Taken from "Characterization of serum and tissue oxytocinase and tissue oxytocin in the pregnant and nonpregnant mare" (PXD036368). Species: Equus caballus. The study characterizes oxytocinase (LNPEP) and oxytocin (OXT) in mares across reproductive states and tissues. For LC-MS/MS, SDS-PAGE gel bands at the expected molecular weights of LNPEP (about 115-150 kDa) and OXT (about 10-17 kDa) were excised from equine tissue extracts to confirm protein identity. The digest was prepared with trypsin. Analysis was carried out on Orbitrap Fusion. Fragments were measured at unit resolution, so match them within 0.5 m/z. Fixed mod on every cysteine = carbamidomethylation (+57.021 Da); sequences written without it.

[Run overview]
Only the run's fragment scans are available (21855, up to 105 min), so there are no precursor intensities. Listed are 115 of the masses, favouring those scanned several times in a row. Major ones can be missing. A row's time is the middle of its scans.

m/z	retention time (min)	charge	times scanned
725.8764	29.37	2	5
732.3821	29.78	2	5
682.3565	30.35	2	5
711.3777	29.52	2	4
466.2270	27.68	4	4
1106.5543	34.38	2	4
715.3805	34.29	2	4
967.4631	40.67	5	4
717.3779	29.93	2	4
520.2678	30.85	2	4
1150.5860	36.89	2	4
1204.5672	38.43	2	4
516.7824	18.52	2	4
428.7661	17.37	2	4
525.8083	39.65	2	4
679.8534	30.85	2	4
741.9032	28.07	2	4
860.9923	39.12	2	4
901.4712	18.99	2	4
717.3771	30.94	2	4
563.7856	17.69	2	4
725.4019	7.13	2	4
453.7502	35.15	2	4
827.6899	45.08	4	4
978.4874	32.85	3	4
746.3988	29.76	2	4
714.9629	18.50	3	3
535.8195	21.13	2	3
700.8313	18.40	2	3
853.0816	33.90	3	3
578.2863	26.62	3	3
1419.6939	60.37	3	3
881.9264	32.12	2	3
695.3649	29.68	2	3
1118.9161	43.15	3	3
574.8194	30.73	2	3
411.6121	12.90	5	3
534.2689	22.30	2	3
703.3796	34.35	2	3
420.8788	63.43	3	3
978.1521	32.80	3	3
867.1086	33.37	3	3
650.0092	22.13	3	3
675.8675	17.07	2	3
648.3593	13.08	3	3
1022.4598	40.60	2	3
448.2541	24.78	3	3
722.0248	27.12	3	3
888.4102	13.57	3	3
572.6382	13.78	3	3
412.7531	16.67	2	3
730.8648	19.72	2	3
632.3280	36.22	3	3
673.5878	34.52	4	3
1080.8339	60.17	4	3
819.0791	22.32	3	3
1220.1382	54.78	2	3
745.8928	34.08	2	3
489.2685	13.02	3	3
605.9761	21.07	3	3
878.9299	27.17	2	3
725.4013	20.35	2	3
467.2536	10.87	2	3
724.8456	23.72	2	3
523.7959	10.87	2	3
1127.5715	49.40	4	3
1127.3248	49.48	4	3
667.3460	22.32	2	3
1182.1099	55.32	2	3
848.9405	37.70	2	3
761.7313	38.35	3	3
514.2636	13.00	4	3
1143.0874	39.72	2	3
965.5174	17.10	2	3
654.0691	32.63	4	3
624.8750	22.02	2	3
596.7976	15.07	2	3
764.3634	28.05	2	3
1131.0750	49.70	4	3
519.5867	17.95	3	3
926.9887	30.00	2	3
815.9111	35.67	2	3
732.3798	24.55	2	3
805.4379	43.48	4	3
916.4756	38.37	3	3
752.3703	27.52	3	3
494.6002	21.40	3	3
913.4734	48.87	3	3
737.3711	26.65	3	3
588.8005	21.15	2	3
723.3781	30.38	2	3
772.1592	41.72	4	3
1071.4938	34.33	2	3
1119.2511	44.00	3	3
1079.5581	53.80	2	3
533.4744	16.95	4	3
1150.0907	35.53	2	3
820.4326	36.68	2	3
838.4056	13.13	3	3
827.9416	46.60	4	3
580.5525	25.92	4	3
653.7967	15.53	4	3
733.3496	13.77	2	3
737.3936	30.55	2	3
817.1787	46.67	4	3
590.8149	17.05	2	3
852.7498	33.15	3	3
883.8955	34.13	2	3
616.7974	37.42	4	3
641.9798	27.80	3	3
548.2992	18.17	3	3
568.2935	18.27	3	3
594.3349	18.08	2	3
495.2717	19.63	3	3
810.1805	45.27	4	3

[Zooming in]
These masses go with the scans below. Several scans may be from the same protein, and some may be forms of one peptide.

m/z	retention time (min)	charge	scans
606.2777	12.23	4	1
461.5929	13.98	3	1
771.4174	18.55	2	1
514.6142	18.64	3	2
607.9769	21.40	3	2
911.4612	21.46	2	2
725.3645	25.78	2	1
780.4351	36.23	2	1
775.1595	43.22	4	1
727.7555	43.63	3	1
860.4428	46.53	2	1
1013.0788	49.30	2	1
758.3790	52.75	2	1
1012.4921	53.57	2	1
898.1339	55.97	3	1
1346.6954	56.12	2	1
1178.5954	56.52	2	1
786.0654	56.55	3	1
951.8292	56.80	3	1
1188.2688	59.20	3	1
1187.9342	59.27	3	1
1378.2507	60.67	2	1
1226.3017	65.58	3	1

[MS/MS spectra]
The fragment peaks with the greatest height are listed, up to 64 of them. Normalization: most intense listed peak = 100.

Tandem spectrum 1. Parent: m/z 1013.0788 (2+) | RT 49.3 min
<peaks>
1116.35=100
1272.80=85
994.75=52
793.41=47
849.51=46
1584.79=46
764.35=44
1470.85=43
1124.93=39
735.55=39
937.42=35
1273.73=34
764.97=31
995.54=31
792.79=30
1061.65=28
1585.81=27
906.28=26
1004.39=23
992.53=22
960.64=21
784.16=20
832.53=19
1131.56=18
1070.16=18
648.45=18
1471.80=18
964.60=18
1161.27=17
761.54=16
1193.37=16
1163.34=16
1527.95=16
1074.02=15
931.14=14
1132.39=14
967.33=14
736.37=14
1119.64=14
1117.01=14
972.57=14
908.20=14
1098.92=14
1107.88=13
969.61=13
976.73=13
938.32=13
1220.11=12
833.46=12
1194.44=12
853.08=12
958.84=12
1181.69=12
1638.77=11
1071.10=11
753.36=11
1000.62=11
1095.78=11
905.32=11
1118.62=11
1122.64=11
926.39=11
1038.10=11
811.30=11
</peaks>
Annotation: 648.45 [y5], 761.54 [y6 +L], 960.64 [y9 +GAA], 1061.65 [y10 +T], 1272.80 [y12 +PN], 1470.85 [y14 +PT], 1527.95 [y15 +G], 764.35 [y15++], 1584.79 [y16 +G], 793.41 [y16++], 849.51 [y17++ +L], 906.28 [y18++ +L], 753.36 [b8], 964.60 [b10 +PN], 1122.64 [b12 +TG], 1638.77 [b17], 735.55 [b8-H2O], 832.53 [y7 or b9-H2O], 1004.39 [precursor-H2O++], 736.37 [b8-H2O iso1], 1273.73 [y12 iso1], 1471.80 [y14 iso1], 1585.81 [y16 iso1]
Peptide: LTLLGGPTPNTGAALNFVLR
Confidence in the match: high
Protein: Collagen alpha-3(VI) chain (COL6A3, A0A5F5PTP6)

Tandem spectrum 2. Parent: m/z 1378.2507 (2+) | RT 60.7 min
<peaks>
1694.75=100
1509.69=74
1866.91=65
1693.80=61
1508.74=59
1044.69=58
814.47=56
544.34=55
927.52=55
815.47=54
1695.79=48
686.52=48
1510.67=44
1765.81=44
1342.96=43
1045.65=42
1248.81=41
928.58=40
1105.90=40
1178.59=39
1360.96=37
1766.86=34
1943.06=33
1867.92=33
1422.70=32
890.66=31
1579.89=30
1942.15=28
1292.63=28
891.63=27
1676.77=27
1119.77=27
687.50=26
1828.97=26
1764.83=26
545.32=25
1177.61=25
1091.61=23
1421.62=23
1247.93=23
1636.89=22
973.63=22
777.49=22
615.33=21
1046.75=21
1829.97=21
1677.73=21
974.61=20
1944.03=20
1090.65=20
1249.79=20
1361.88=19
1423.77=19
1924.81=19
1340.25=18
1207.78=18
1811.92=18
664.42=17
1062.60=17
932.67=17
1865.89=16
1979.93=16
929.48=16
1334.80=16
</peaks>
Annotation: 544.34 [y5], 615.33 [y6 +A], 686.52 [y7 +A], 814.47 [y8 +Q], 927.52 [y9 +L], 1090.65 [y10 +Y], 1177.61 [y11 +S], 1292.63 [y12 +D], 1421.62 [y13 +E], 1508.74 [y14 +S], 1636.89 [y15 +Q], 1693.80 [y16 +G], 1764.83 [y17 +A], 1865.89 [y18 +T], 664.42 [b6], 777.49 [b7 +L], 890.66 [b8 +L], 1062.60 [b10 +TA], 1119.77 [b11 +G], 1247.93 [b12 +Q], 1334.80 [b13 +S], 1828.97 [b17], 1942.15 [b18 +L], 1676.77 [y16-NH3], 973.63 [b9-H2O], 1044.69 [b10-H2O], 1811.92 [b17-NH3], 545.32 [y5 iso1], 687.50 [y7 iso1], 928.58 [y9 iso1], 1045.65 [b10-H2O iso1], 1677.73 [y16-NH3 iso1], 1829.97 [b17 iso1], 1943.06 [b18 iso1]
Peptide: VPQLLLLLTAGQSEDSYLQAANALAR
Confidence in the match: high
Protein: Collagen alpha-3(VI) chain (COL6A3, A0A5F5PTP6)

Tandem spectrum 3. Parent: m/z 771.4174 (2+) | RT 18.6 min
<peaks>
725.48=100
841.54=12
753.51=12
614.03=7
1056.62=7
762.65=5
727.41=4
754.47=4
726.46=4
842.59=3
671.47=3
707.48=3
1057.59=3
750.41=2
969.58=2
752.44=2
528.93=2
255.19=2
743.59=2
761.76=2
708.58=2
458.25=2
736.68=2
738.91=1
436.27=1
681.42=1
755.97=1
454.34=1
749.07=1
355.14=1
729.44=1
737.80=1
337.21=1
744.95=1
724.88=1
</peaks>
Annotation: 841.54 [y7], 1056.62 [y9 +SQ], 528.93 [y9++], 614.03 [y11++ +GI], 671.47 [y12++ +D], 727.41 [y6-NH3], 762.65 [precursor-H2O++], 842.59 [y7 iso1], 1057.59 [y9 iso1]
Peptide: SLDGISQPAQELKR
Confidence in the match: fairly high
Protein: Collagen alpha-3(VI) chain (COL6A3, A0A5F5PTP6)

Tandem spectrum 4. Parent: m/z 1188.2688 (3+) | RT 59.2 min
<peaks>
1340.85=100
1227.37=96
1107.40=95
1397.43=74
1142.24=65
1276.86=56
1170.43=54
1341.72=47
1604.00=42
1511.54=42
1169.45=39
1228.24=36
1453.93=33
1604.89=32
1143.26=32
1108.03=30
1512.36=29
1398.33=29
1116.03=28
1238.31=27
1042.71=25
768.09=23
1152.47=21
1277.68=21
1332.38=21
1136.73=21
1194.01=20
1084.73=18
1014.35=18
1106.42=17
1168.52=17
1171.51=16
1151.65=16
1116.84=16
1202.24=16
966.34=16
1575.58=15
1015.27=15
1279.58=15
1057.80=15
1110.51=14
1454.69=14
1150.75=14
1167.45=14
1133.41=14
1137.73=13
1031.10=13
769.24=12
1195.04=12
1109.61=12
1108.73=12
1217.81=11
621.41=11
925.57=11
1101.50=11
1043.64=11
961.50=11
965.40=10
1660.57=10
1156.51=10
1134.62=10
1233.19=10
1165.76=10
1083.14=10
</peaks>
Annotation: 1152.47 [y9], 768.09 [y12++ +RPE], 925.57 [y15++ +DTV], 1042.71 [y17++ +YA], 1106.42 [y18++ +Q], 1142.24 [y19++ +A], 1227.37 [y21++ +AV], 1276.86 [y22++ +V], 1340.85 [y23++ +Q], 1397.43 [y24++ +I], 1453.93 [y25++ +L], 1511.54 [y26++ +D], 1575.58 [y27++ +Q], 1604.00 [y28++ +G], 1660.57 [y29++ +I], 1107.40 [y29+++], 1109.61 [b10], 965.40 [b18++], 1279.58 [b12 or b23++]
Peptide: LEIGQDLIQVAVAQYADTVRPEFYFNSYPSK isolated at M+1
Confidence in the match: high
Protein: Collagen alpha-3(VI) chain (COL6A3, A0A5F5PTP6)

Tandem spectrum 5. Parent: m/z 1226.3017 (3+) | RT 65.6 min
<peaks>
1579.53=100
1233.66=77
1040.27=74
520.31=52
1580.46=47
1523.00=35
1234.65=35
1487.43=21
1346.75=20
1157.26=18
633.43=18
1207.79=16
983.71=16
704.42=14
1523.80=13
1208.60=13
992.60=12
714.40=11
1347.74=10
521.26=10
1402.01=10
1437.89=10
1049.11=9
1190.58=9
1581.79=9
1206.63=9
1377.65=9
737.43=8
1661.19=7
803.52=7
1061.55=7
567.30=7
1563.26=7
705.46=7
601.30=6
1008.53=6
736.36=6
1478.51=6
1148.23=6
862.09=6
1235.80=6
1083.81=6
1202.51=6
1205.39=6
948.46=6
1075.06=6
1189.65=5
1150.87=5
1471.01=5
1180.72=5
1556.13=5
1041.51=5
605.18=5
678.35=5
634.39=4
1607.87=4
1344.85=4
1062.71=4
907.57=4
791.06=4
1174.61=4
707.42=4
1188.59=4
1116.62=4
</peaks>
Annotation: 520.31 [y4], 633.43 [y5 +I], 704.42 [y6 +A], 803.52 [y7 +V], 1233.66 [y11], 1346.75 [y12 +I], 791.06 [y14++ +SF], 1150.87 [y20++], 1471.01 [y27++], 567.30 [b6], 737.43 [b8 +GI], 907.57 [b10 +GI], 1377.65 [b15], 1607.87 [b17 +TE], 992.60 [b20++ +M(ox)QT], 1049.11 [b21++ +I], 1402.01 [b27++], 1437.89 [b28++ +A], 1487.43 [b29++ +V], 1523.00 [b30++ +A], 1579.53 [b31++ +I], 1061.55 [b12-NH3], 983.71 [b20-H2O++], 1040.27 [b21-H2O++], 1157.26 [b23-H2O++], 521.26 [y4 iso1], 634.39 [y5 iso1], 705.46 [y6 iso1], 1062.71 [b12-NH3 iso1], 1234.65 [y11 iso1], 1347.74 [y12 iso1]
Peptide: EGAVPIGIGIGNADITEM(ox)QTISFIPDFAVAIPTFR
Confidence in the match: fairly high
Protein: Collagen alpha-3(VI) chain (COL6A3, A0A5F5PTP6)

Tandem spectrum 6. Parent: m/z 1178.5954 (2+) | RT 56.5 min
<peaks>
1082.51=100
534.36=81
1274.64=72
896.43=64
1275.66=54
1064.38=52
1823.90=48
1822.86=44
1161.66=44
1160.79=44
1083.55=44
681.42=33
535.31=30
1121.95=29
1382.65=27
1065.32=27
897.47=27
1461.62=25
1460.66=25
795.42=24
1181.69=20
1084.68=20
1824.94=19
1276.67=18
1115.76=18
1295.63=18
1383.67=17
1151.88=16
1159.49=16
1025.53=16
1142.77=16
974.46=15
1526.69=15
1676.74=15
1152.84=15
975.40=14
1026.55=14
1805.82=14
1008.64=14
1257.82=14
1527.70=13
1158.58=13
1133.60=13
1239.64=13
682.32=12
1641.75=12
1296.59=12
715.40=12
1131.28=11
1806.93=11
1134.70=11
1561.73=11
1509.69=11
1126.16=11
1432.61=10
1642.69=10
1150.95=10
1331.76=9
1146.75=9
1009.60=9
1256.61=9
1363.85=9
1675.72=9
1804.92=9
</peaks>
Annotation: 534.36 [y4], 681.42 [y5 +F], 795.42 [y6 +N], 896.43 [y7 +T], 1025.53 [y8 +E], 1082.51 [y9 +G], 1181.69 [y10 +V], 1295.63 [y11 +N], 1382.65 [y12 +S], 1526.69 [y14 +GS], 1641.75 [y15 +D], 1064.38 [y19++], 715.40 [b6], 974.46 [b9 +DGS], 1274.64 [b12 +SNV], 1331.76 [b13 +G], 1460.66 [b14 +E], 1561.73 [b15 +T], 1675.72 [b16 +N], 1822.86 [b17 +F], 1509.69 [y14-NH3], 1158.58 [b11-NH3], 1256.61 [b12-H2O], 1804.92 [b17-H2O], 1805.82 [b17-NH3], 535.31 [y4 iso1], 682.32 [y5 iso1], 897.47 [y7 iso1], 1083.55 [y9 iso1], 1275.66 [b12 iso1], 1296.59 [y11 iso1], 1383.67 [y12 iso1], 1461.62 [b14 iso1], 1527.70 [y14 iso1], 1642.69 [y15 iso1], 1806.93 [b17-NH3 iso1], 1823.90 [b17 iso1]
Peptide: DIIFLLDGSSNVGETNFPYVR
Confidence in the match: high
Protein: Collagen alpha-3(VI) chain (COL6A3, A0A5F5PTP6)

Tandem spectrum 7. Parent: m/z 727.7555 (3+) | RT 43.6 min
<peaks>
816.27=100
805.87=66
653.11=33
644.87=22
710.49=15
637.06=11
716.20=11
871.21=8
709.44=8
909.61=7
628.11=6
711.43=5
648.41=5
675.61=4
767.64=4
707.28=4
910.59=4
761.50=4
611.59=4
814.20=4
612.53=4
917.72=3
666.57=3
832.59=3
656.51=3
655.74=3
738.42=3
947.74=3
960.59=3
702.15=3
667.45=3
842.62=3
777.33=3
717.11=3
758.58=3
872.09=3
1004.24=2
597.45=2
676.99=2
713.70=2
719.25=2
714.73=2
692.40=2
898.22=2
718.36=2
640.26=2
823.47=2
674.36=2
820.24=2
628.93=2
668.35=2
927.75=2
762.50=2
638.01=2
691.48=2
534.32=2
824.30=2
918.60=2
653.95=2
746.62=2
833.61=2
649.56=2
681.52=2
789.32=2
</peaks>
Compared with scan 1, this peptide measures about 156.10 Da heavier. The peaks in common include that scan's y5, y6 and y9. Moved by the same mass: scan 1's b8 to 909.61 (b9 here).
Annotation: 648.41 [y5], 761.50 [y6 +L], 832.59 [y7 +A], 960.59 [y9 +GA], 637.06 [y12++ +PNT], 597.45 [b5], 909.61 [b9], 649.56 [y5 iso1], 762.50 [y6 iso1], 833.61 [y7 iso1], 910.59 [b9 iso1]
Peptide: RLTLLGGPTPNTGAALNFVLR
Confidence in the match: high
Protein: Collagen alpha-3(VI) chain (COL6A3, A0A5F5PTP6)

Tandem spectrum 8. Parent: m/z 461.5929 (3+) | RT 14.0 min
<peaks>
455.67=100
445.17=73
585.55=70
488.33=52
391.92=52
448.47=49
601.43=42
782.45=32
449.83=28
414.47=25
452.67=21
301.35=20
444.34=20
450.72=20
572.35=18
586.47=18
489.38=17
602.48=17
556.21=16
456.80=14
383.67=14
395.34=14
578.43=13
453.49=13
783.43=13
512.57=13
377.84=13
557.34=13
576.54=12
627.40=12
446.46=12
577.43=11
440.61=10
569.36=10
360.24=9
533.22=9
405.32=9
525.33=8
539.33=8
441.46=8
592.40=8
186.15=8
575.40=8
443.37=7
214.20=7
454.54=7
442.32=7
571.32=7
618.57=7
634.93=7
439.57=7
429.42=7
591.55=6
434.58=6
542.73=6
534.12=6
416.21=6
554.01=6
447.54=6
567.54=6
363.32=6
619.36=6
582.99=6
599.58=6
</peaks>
Annotation: 360.24 [y3 +KGR], 488.33 [y4 +Q], 414.47 [y7++ +PLE], 585.55 [y10++ +DLD], 556.21 [b5], 383.67 [b7++ +PL], 448.47 [b8++ +E], 512.57 [b9++ +Q], 576.54 [b10++ +K], 214.20 [y2-H2O], 455.67 [precursor-H2O+++], 489.38 [y4 iso1]
Peptide: VIDLDPLEQKGR
Confidence in the match: high
Protein: RPGR interacting protein 1 (RPGRIP1, F6ZPU0)

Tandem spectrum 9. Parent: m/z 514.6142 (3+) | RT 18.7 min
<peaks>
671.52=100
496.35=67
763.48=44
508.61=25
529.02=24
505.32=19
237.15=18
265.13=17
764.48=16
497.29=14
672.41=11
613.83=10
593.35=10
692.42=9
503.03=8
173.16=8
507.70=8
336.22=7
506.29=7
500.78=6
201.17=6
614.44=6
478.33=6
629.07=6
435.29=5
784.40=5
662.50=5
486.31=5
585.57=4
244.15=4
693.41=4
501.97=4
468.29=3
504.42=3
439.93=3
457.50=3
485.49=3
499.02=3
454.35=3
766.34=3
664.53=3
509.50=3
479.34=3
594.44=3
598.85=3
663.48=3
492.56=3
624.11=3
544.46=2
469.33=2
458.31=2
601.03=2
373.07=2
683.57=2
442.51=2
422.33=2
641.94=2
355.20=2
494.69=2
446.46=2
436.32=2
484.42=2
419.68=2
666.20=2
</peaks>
The same neutral mass as scan 3, at another charge and at about the same time. The peaks in common include scan 3's y9++, y11++ and y12++.
Annotation: 529.02 [y9++], 613.83 [y11++ +GI], 671.52 [y12++ +D], 201.17 [b2 +SL], 486.31 [b5 +DGI], 468.29 [b5-H2O], 173.16 [a2], 508.61 [precursor-H2O+++]
Peptide: SLDGISQPAQELKR
Confidence in the match: fairly high
Protein: Collagen alpha-3(VI) chain (COL6A3, A0A5F5PTP6)

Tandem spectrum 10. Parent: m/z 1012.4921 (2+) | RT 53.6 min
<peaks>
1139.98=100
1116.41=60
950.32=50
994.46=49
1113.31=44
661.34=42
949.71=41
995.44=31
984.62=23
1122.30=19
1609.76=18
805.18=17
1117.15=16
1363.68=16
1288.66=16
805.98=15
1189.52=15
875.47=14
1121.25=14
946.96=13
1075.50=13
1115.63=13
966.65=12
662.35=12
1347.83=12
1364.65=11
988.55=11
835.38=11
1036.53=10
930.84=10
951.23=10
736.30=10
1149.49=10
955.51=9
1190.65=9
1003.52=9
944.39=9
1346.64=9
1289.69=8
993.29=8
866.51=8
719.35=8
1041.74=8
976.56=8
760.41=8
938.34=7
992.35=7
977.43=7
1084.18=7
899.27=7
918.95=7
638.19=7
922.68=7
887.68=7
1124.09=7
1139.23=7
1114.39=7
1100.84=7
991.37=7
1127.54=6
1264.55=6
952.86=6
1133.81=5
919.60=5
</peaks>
Annotation: 661.34 [y6], 760.41 [y7 +V], 875.47 [y8 +D], 988.55 [y9 +L], 1075.50 [y10 +S], 1189.52 [y11 +N], 1288.66 [y12 +V], 736.30 [b6], 835.38 [b7 +V], 1036.53 [b9 +NS], 1149.49 [b10 +L], 1264.55 [b11 +D], 1363.68 [b12 +V], 719.35 [b6-NH3], 1346.64 [b12-NH3], 1003.52 [precursor-H2O++], 662.35 [y6 iso1], 1190.65 [y11 iso1], 1289.69 [y12 iso1], 1364.65 [b12 iso1]
Peptide: DFVM(ox)NIVNSLDVGSDNIR
Confidence in the match: fairly high
Protein: Collagen alpha-3(VI) chain (COL6A3, A0A5F5PTP6)

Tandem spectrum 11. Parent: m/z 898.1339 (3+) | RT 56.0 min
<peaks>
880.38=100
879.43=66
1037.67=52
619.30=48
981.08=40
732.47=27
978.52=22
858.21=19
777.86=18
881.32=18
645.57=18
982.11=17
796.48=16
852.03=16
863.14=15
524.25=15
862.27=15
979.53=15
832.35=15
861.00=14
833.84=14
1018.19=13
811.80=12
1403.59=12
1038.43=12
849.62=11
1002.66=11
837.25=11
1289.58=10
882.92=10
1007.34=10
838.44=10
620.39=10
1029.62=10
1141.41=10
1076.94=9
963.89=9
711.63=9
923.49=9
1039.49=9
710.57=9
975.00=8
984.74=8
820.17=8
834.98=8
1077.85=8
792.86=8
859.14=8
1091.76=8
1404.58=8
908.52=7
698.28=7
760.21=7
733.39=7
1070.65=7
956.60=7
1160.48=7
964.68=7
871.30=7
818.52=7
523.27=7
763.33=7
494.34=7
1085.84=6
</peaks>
Annotation: 619.30 [y5], 732.47 [y6 +I], 879.43 [y7 +F], 978.52 [y8 +V], 1091.76 [y9 +L], 1289.58 [y11 +PT], 645.57 [y11++], 1070.65 [b10], 1141.41 [b11 +A], 1403.59 [b13 +FD], 858.21 [b16++ +PTL], 981.08 [b18++ +VF], 1037.67 [b19++ +I], 620.39 [y5 iso1], 733.39 [y6 iso1], 979.53 [y8 iso1], 1404.58 [b13 iso1]
Peptide: AADKAELEEIAFDPTLVFIPAEFR
Confidence in the match: fairly high
Protein: Collagen alpha-3(VI) chain (COL6A3, A0A5F5PTP6)

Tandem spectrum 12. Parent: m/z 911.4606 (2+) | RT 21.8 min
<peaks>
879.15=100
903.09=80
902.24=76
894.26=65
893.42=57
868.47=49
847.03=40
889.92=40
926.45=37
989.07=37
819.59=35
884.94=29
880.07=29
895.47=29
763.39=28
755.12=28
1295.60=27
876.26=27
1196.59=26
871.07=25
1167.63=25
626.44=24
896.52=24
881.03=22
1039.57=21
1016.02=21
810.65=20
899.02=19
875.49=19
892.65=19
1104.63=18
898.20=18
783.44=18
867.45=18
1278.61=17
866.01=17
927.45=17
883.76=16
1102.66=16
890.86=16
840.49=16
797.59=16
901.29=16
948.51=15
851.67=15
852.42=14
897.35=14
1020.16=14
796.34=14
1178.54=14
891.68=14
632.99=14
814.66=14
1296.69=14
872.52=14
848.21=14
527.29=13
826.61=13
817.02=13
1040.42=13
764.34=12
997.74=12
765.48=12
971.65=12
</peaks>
Annotation: 626.44 [y6], 763.39 [y7 +H], 926.45 [y8 +Y], 1039.57 [y9 +I], 1167.63 [y10 +Q], 1295.60 [y11 +Q], 755.12 [y13++ +NV], 819.59 [y14++ +E], 527.29 [b5], 783.44 [b7 +QQ], 1196.59 [b10 +IYH], 1278.61 [y11-NH3], 1178.54 [b10-H2O], 902.24 [precursor-H2O++], 764.34 [y7 iso1], 927.45 [y8 iso1], 1040.42 [y9 iso1], 1296.69 [y11 iso1]
Peptide: AIENVQQIYHGTYTGK
Confidence in the match: high
Protein: Uncharacterized protein (F6ZS44)

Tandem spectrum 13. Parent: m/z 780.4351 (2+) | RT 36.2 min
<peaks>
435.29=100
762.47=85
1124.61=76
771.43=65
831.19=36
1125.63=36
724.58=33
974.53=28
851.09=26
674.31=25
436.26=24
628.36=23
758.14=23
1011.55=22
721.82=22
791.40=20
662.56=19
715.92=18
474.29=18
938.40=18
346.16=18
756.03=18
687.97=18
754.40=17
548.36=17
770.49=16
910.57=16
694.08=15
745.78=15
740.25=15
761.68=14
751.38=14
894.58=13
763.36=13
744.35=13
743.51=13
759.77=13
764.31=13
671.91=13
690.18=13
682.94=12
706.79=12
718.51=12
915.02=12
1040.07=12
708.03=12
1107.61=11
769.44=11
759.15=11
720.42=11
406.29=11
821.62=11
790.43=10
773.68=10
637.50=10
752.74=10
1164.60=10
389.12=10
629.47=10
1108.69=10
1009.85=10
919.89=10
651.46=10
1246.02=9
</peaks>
Annotation: 435.29 [y3 +PYR], 548.36 [y4 +L], 790.43 [y6 +QN], 637.50 [y10++], 769.44 [b7], 1011.55 [b9 +QN], 1124.61 [b10 +L], 751.38 [b7-H2O], 1107.61 [b10-NH3], 628.36 [a6 or y10-H2O++], 436.26 [y3 iso1], 1108.69 [b10-NH3 iso1], 1125.63 [b10 iso1]
Peptide: SVVLEQIQNLPYR isolated at M+1
Confidence in the match: medium
Protein: Uncharacterized protein (F6ZS44), if the peptide is right

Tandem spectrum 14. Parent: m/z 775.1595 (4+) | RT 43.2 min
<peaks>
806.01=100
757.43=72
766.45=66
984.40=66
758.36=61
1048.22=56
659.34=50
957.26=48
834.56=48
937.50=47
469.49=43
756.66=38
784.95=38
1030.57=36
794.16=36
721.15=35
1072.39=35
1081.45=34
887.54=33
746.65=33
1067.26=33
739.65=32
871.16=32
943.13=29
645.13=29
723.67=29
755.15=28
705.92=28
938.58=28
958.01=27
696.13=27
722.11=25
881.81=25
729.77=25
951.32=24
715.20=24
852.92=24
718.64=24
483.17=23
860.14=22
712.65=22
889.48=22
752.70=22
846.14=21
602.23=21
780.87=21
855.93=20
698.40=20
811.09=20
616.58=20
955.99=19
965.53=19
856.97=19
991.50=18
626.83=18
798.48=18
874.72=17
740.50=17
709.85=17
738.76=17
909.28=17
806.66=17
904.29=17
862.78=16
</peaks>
Annotation: none
Peptide: unassigned

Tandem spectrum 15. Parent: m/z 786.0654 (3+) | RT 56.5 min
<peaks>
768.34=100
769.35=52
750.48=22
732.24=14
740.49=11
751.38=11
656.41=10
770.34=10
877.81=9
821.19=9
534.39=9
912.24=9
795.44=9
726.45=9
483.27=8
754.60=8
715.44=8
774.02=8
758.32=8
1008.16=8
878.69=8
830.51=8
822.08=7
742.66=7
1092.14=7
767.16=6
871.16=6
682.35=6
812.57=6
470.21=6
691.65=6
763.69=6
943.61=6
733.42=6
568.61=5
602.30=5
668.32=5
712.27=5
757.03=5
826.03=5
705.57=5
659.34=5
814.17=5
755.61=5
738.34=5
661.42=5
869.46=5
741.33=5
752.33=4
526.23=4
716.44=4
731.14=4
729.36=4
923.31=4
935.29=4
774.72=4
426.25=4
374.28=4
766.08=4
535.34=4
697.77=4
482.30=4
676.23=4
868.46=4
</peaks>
Same neutral mass as scan 6, in a different charge state and at about the same time. Recurring here: that scan's b6, y4 and y6.
Annotation: 534.39 [y4], 795.44 [y6 +NF], 821.19 [y15++], 877.81 [y16++ +L], 1008.16 [y18++ +FL], 602.30 [b5], 715.44 [b6 +L], 830.51 [b7 +D], 912.24 [b17++], 726.45 [y13-H2O++], 535.34 [y4 iso1], 716.44 [b6 iso1]
Peptide: DIIFLLDGSSNVGETNFPYVR
Confidence in the match: fairly high
Protein: Collagen alpha-3(VI) chain (COL6A3, A0A5F5PTP6)

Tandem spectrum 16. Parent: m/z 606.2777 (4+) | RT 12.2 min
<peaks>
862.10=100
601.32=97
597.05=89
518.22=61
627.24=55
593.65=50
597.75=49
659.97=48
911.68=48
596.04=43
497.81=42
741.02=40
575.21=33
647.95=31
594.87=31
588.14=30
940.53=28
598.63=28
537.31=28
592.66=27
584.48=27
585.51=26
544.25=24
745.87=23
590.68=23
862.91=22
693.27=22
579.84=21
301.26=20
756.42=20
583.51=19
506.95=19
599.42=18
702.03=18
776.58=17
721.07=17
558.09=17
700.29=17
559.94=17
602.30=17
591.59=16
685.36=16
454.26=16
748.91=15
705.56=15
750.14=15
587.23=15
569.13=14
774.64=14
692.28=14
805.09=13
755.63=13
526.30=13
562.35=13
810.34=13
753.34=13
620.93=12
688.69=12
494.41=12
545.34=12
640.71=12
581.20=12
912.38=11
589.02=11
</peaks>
Annotation: 544.25 [y5], 601.32 [y6 +G], 700.29 [y7 +V], 506.95 [b10++], 647.95 [b13++ +GPQ], 741.02 [b15++ +GE], 776.58 [b16++ +A], 518.22 [b16+++], 805.09 [b17++ +G], 862.10 [b18++ +N], 911.68 [b19++ +V], 627.24 [b20+++ +G], 587.23 [b6-NH3], 602.30 [y6 iso1]
Peptide: HGHQGSSSFSGPQGEAGNVGPQGSR
Confidence in the match: high
Protein: Uncharacterized protein (F6ZS44)

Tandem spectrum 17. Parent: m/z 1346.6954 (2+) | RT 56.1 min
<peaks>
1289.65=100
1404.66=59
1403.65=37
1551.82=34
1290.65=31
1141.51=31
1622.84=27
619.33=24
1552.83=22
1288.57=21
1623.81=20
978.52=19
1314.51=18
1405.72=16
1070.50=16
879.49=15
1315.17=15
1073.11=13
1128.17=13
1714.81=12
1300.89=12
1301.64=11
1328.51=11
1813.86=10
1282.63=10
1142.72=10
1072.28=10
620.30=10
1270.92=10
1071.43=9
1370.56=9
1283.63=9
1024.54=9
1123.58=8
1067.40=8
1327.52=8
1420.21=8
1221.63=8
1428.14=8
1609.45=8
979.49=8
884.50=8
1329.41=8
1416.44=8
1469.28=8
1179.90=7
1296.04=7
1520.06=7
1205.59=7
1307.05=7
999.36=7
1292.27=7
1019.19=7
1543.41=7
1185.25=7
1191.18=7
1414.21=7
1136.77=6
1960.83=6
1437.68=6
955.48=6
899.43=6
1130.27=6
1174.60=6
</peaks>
Same neutral mass as scan 11, in a different charge state and at about the same time. Recurring here: that scan's b10, b11, b13, y5, y7, y8 and y11.
Annotation: 619.33 [y5], 879.49 [y7 +FI], 978.52 [y8 +V], 1289.65 [y11 +PTL], 1404.66 [y12 +D], 1551.82 [y13 +F], 1622.84 [y14 +A], 1070.50 [b10], 1141.51 [b11 +A], 1288.57 [b12 +F], 1403.65 [b13 +D], 1714.81 [b16 +PTL], 1813.86 [b17 +V], 1960.83 [b18 +F], 1174.60 [y10-H2O], 1123.58 [b11-H2O], 620.30 [y5 iso1], 979.49 [y8 iso1], 1071.43 [b10 iso1], 1290.65 [y11 iso1], 1405.72 [y12 iso1], 1552.83 [y13 iso1], 1623.81 [y14 iso1]
Peptide: AADKAELEEIAFDPTLVFIPAEFR
Confidence in the match: fairly high
Protein: Collagen alpha-3(VI) chain (COL6A3, A0A5F5PTP6)

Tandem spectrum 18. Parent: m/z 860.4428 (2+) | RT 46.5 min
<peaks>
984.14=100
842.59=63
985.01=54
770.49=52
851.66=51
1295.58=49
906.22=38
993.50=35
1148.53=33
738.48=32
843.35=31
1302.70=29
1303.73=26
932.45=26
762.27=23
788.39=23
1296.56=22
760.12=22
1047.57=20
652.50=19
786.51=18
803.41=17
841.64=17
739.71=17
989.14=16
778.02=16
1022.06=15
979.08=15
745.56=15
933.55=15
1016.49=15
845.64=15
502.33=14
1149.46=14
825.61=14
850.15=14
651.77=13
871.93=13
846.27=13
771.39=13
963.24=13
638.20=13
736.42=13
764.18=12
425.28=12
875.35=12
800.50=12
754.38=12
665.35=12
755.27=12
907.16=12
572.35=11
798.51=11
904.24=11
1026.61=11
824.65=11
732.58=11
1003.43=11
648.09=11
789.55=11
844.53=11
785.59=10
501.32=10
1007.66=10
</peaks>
Annotation: 762.27 [y6], 875.35 [y7 +L], 932.45 [y8 +G], 1047.57 [y9 +D], 1148.53 [y10 +T], 1295.58 [y11 +F], 754.38 [y13++ +LV], 425.28 [b4], 572.35 [b5 +F], 788.39 [b7 +TD], 845.64 [b8 +G], 770.49 [b7-H2O], 851.66 [precursor-H2O++], 771.39 [b7-H2O iso1], 789.55 [b7 iso1], 933.55 [y8 iso1], 1149.46 [y10 iso1], 1296.56 [y11 iso1]
Peptide: VLLVFTDGLDDDLER
Confidence in the match: high
Protein: Uncharacterized protein (F6ZS44)

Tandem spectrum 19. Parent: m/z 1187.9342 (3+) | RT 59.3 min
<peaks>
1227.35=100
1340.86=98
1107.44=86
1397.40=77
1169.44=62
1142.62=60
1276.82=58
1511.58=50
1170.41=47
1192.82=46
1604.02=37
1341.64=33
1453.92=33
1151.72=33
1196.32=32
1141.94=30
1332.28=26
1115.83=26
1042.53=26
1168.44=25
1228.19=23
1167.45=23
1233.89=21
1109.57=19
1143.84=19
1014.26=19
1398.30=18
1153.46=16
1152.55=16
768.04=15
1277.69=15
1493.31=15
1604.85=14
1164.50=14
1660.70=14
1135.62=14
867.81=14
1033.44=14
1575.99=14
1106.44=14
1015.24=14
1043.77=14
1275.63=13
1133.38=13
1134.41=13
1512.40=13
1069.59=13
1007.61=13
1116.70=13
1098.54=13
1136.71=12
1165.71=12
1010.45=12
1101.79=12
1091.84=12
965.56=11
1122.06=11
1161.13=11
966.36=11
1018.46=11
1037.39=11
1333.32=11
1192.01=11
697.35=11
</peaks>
Annotation: 768.04 [y12++], 1042.53 [y17++], 1106.44 [y18++ +Q], 1141.94 [y19++ +A], 1192.01 [y20++ +V], 1227.35 [y21++ +A], 1276.82 [y22++ +V], 1340.86 [y23++ +Q], 1397.40 [y24++ +I], 1453.92 [y25++ +L], 1511.58 [y26++ +D], 1604.02 [y28++ +GQ], 1660.70 [y29++ +I], 1107.44 [y29+++], 1010.45 [b9], 1109.57 [b10 +V]
Peptide: LEIGQDLIQVAVAQYADTVRPEFYFNSYPSK
Confidence in the match: high
Protein: Collagen alpha-3(VI) chain (COL6A3, A0A5F5PTP6)

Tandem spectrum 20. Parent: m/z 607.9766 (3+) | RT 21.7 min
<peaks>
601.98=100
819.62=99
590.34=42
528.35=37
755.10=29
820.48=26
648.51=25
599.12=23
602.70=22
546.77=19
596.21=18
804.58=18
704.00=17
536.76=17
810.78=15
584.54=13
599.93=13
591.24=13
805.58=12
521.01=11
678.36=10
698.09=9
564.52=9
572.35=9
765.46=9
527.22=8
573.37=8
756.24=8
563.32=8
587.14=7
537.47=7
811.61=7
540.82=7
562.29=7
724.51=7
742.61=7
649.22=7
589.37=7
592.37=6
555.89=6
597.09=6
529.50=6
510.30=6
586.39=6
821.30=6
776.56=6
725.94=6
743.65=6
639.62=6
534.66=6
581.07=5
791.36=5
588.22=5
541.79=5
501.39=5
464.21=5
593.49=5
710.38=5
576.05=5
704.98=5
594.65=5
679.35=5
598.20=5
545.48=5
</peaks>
Same neutral mass as scan 12, in a different charge state and at about the same time. Recurring here: scan 12's b5, y13++ and y14++.
Annotation: 648.51 [y11++], 698.09 [y12++ +V], 755.10 [y13++ +N], 819.62 [y14++ +E], 527.22 [b5], 599.12 [b10++], 765.46 [b7-H2O], 584.54 [y10++ or y15+++], 601.98 [precursor-H2O+++]
Peptide: AIENVQQIYHGTYTGK
Confidence in the match: fairly high
Protein: Uncharacterized protein (F6ZS44)

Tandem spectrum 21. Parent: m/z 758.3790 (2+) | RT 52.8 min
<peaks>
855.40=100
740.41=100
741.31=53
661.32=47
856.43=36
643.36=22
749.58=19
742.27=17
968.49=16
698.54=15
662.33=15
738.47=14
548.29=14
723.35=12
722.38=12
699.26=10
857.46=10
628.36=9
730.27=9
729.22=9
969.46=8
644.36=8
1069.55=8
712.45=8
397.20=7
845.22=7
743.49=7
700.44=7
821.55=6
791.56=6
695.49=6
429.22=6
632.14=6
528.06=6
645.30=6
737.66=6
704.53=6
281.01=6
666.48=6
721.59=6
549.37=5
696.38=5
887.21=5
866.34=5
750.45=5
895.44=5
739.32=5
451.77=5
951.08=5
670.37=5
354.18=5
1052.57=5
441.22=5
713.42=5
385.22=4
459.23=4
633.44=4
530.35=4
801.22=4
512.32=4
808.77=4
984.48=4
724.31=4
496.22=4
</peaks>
Annotation: 855.40 [y7], 968.49 [y8 +L], 1069.55 [y9 +T], 723.35 [y12++ +LDF], 548.29 [b5], 661.32 [b6 +L], 1052.57 [b9 +PFF], 429.22 [b4-H2O], 530.35 [b5-H2O], 643.36 [b6-H2O], 740.41 [b7-H2O], 749.58 [precursor-H2O++], 549.37 [b5 iso1], 644.36 [b6-H2O iso1], 662.33 [b6 iso1], 741.31 [b7-H2O iso1], 856.43 [y7 iso1], 969.46 [y8 iso1]
Peptide: ALDFTLPFFDSSR
Confidence in the match: high
Protein: Uncharacterized protein (F6ZS44)

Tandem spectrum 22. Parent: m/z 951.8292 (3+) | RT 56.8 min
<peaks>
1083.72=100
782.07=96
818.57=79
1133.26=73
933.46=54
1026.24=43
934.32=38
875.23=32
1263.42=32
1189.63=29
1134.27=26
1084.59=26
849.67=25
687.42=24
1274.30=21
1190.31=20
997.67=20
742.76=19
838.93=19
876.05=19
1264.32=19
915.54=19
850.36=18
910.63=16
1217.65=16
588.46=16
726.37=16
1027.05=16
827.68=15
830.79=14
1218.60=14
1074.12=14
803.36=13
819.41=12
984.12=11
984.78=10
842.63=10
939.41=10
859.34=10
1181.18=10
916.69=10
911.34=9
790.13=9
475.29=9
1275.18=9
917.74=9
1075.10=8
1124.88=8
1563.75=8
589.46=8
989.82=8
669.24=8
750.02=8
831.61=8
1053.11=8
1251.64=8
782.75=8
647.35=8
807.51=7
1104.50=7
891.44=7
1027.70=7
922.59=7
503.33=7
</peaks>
Annotation: 790.13 [y13++], 818.57 [y14++ +G], 875.23 [y15++ +L], 910.63 [y16++ +A], 997.67 [y18++ +SS], 1026.24 [y19++ +G], 1083.72 [y20++ +D], 1133.26 [y21++ +V], 1263.42 [y23++ +FL], 842.63 [y23+++], 475.29 [b4], 588.46 [b5 +L], 687.42 [b6 +V], 859.34 [b8 +DG], 1104.50 [b11 +SSA], 1217.65 [b12 +L], 750.02 [b15-H2O++ or y21-H2O+++], 1189.63 [y22++ or a12], 589.46 [b5 iso1], 1218.60 [b12 iso1]
Peptide: DIVFLVDGSSALGQNNFNAIRDFIAR isolated at M+1
Confidence in the match: high
Protein: Collagen alpha-3(VI) chain (COL6A3, A0A5F5PTP6)

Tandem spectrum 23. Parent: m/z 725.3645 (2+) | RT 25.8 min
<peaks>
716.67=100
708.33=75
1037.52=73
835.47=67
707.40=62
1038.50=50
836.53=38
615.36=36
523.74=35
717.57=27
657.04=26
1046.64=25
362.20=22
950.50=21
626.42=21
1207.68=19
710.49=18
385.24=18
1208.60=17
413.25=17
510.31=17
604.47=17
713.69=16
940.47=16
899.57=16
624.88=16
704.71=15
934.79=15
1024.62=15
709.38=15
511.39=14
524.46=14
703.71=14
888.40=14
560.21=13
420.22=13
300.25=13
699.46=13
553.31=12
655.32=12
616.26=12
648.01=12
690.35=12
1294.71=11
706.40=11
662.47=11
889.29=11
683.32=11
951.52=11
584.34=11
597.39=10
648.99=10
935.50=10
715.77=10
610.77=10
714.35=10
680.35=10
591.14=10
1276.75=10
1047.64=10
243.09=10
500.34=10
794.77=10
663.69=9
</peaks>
Annotation: 510.31 [y4], 835.47 [y7 +PEV], 950.50 [y8 +D], 1037.52 [y9 +S], 1207.68 [y11 +GI], 604.47 [y11++], 243.09 [b2 +LE], 300.25 [b3 +G], 413.25 [b4 +I], 500.34 [b5 +S], 615.36 [b6 +D], 940.47 [b9 +PEV], 597.39 [b6-H2O], 385.24 [a4], 716.67 [precursor-H2O++], 616.26 [b6 iso1], 836.53 [y7 iso1], 951.52 [y8 iso1], 1038.50 [y9 iso1], 1208.60 [y11 iso1]
Peptide: LEGISDPEVTYAR
Confidence in the match: high
Protein: Uncharacterized protein (F6ZS44)

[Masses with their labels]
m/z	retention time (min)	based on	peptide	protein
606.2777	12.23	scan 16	HGHQGSSSFSGPQGEAGNVGPQGSR	Uncharacterized protein (F6ZS44)
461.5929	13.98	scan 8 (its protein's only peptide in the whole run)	VIDLDPLEQKGR	RPGRIP1 (rests on one peptide)
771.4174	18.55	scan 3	SLDGISQPAQELKR	COL6A3
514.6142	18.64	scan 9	SLDGISQPAQELKR	COL6A3
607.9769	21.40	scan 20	AIENVQQIYHGTYTGK	Uncharacterized protein (F6ZS44)
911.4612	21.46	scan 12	AIENVQQIYHGTYTGK	Uncharacterized protein (F6ZS44)
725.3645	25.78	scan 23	LEGISDPEVTYAR	Uncharacterized protein (F6ZS44)
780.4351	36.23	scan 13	SVVLEQIQNLPYR isolated at M+1 (uncertain)	Uncharacterized protein (F6ZS44), if the peptide is right
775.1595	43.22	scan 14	unlabelled	-
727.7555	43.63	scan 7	RLTLLGGPTPNTGAALNFVLR	COL6A3
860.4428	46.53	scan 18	VLLVFTDGLDDDLER	Uncharacterized protein (F6ZS44)
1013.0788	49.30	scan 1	LTLLGGPTPNTGAALNFVLR	COL6A3
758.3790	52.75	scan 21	ALDFTLPFFDSSR	Uncharacterized protein (F6ZS44)
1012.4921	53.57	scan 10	DFVM(ox)NIVNSLDVGSDNIR	COL6A3
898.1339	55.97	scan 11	AADKAELEEIAFDPTLVFIPAEFR	COL6A3
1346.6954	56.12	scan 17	AADKAELEEIAFDPTLVFIPAEFR	COL6A3
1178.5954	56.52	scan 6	DIIFLLDGSSNVGETNFPYVR	COL6A3
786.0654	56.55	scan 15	DIIFLLDGSSNVGETNFPYVR	COL6A3
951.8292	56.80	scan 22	DIVFLVDGSSALGQNNFNAIRDFIAR isolated at M+1	COL6A3
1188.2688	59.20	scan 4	LEIGQDLIQVAVAQYADTVRPEFYFNSYPSK isolated at M+1	COL6A3
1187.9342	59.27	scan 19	LEIGQDLIQVAVAQYADTVRPEFYFNSYPSK	COL6A3
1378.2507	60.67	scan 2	VPQLLLLLTAGQSEDSYLQAANALAR	COL6A3
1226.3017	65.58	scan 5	EGAVPIGIGIGNADITEM(ox)QTISFIPDFAVAIPTFR	COL6A3

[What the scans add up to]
- Scans 1, 2, 3, 4, 5, 6, 7, 9, 10, 11, 15, 17, 19 and 22: 10 peptides of Collagen alpha-3(VI) chain (COL6A3, A0A5F5PTP6). These scans cover residues 551-576, 581-611, 667-680, 692-715, 745-783, 849-874, 1203-1223 and 1264-1298 of its 3273 residues.
- Scans 12, 16, 18, 20, 21 and 23: 5 peptides of Uncharacterized protein (F6ZS44). These scans cover residues 1090-1118, 1314-1328, 1543-1567 and 2159-2171 of its 2349 residues. Scan 13 may belong here too.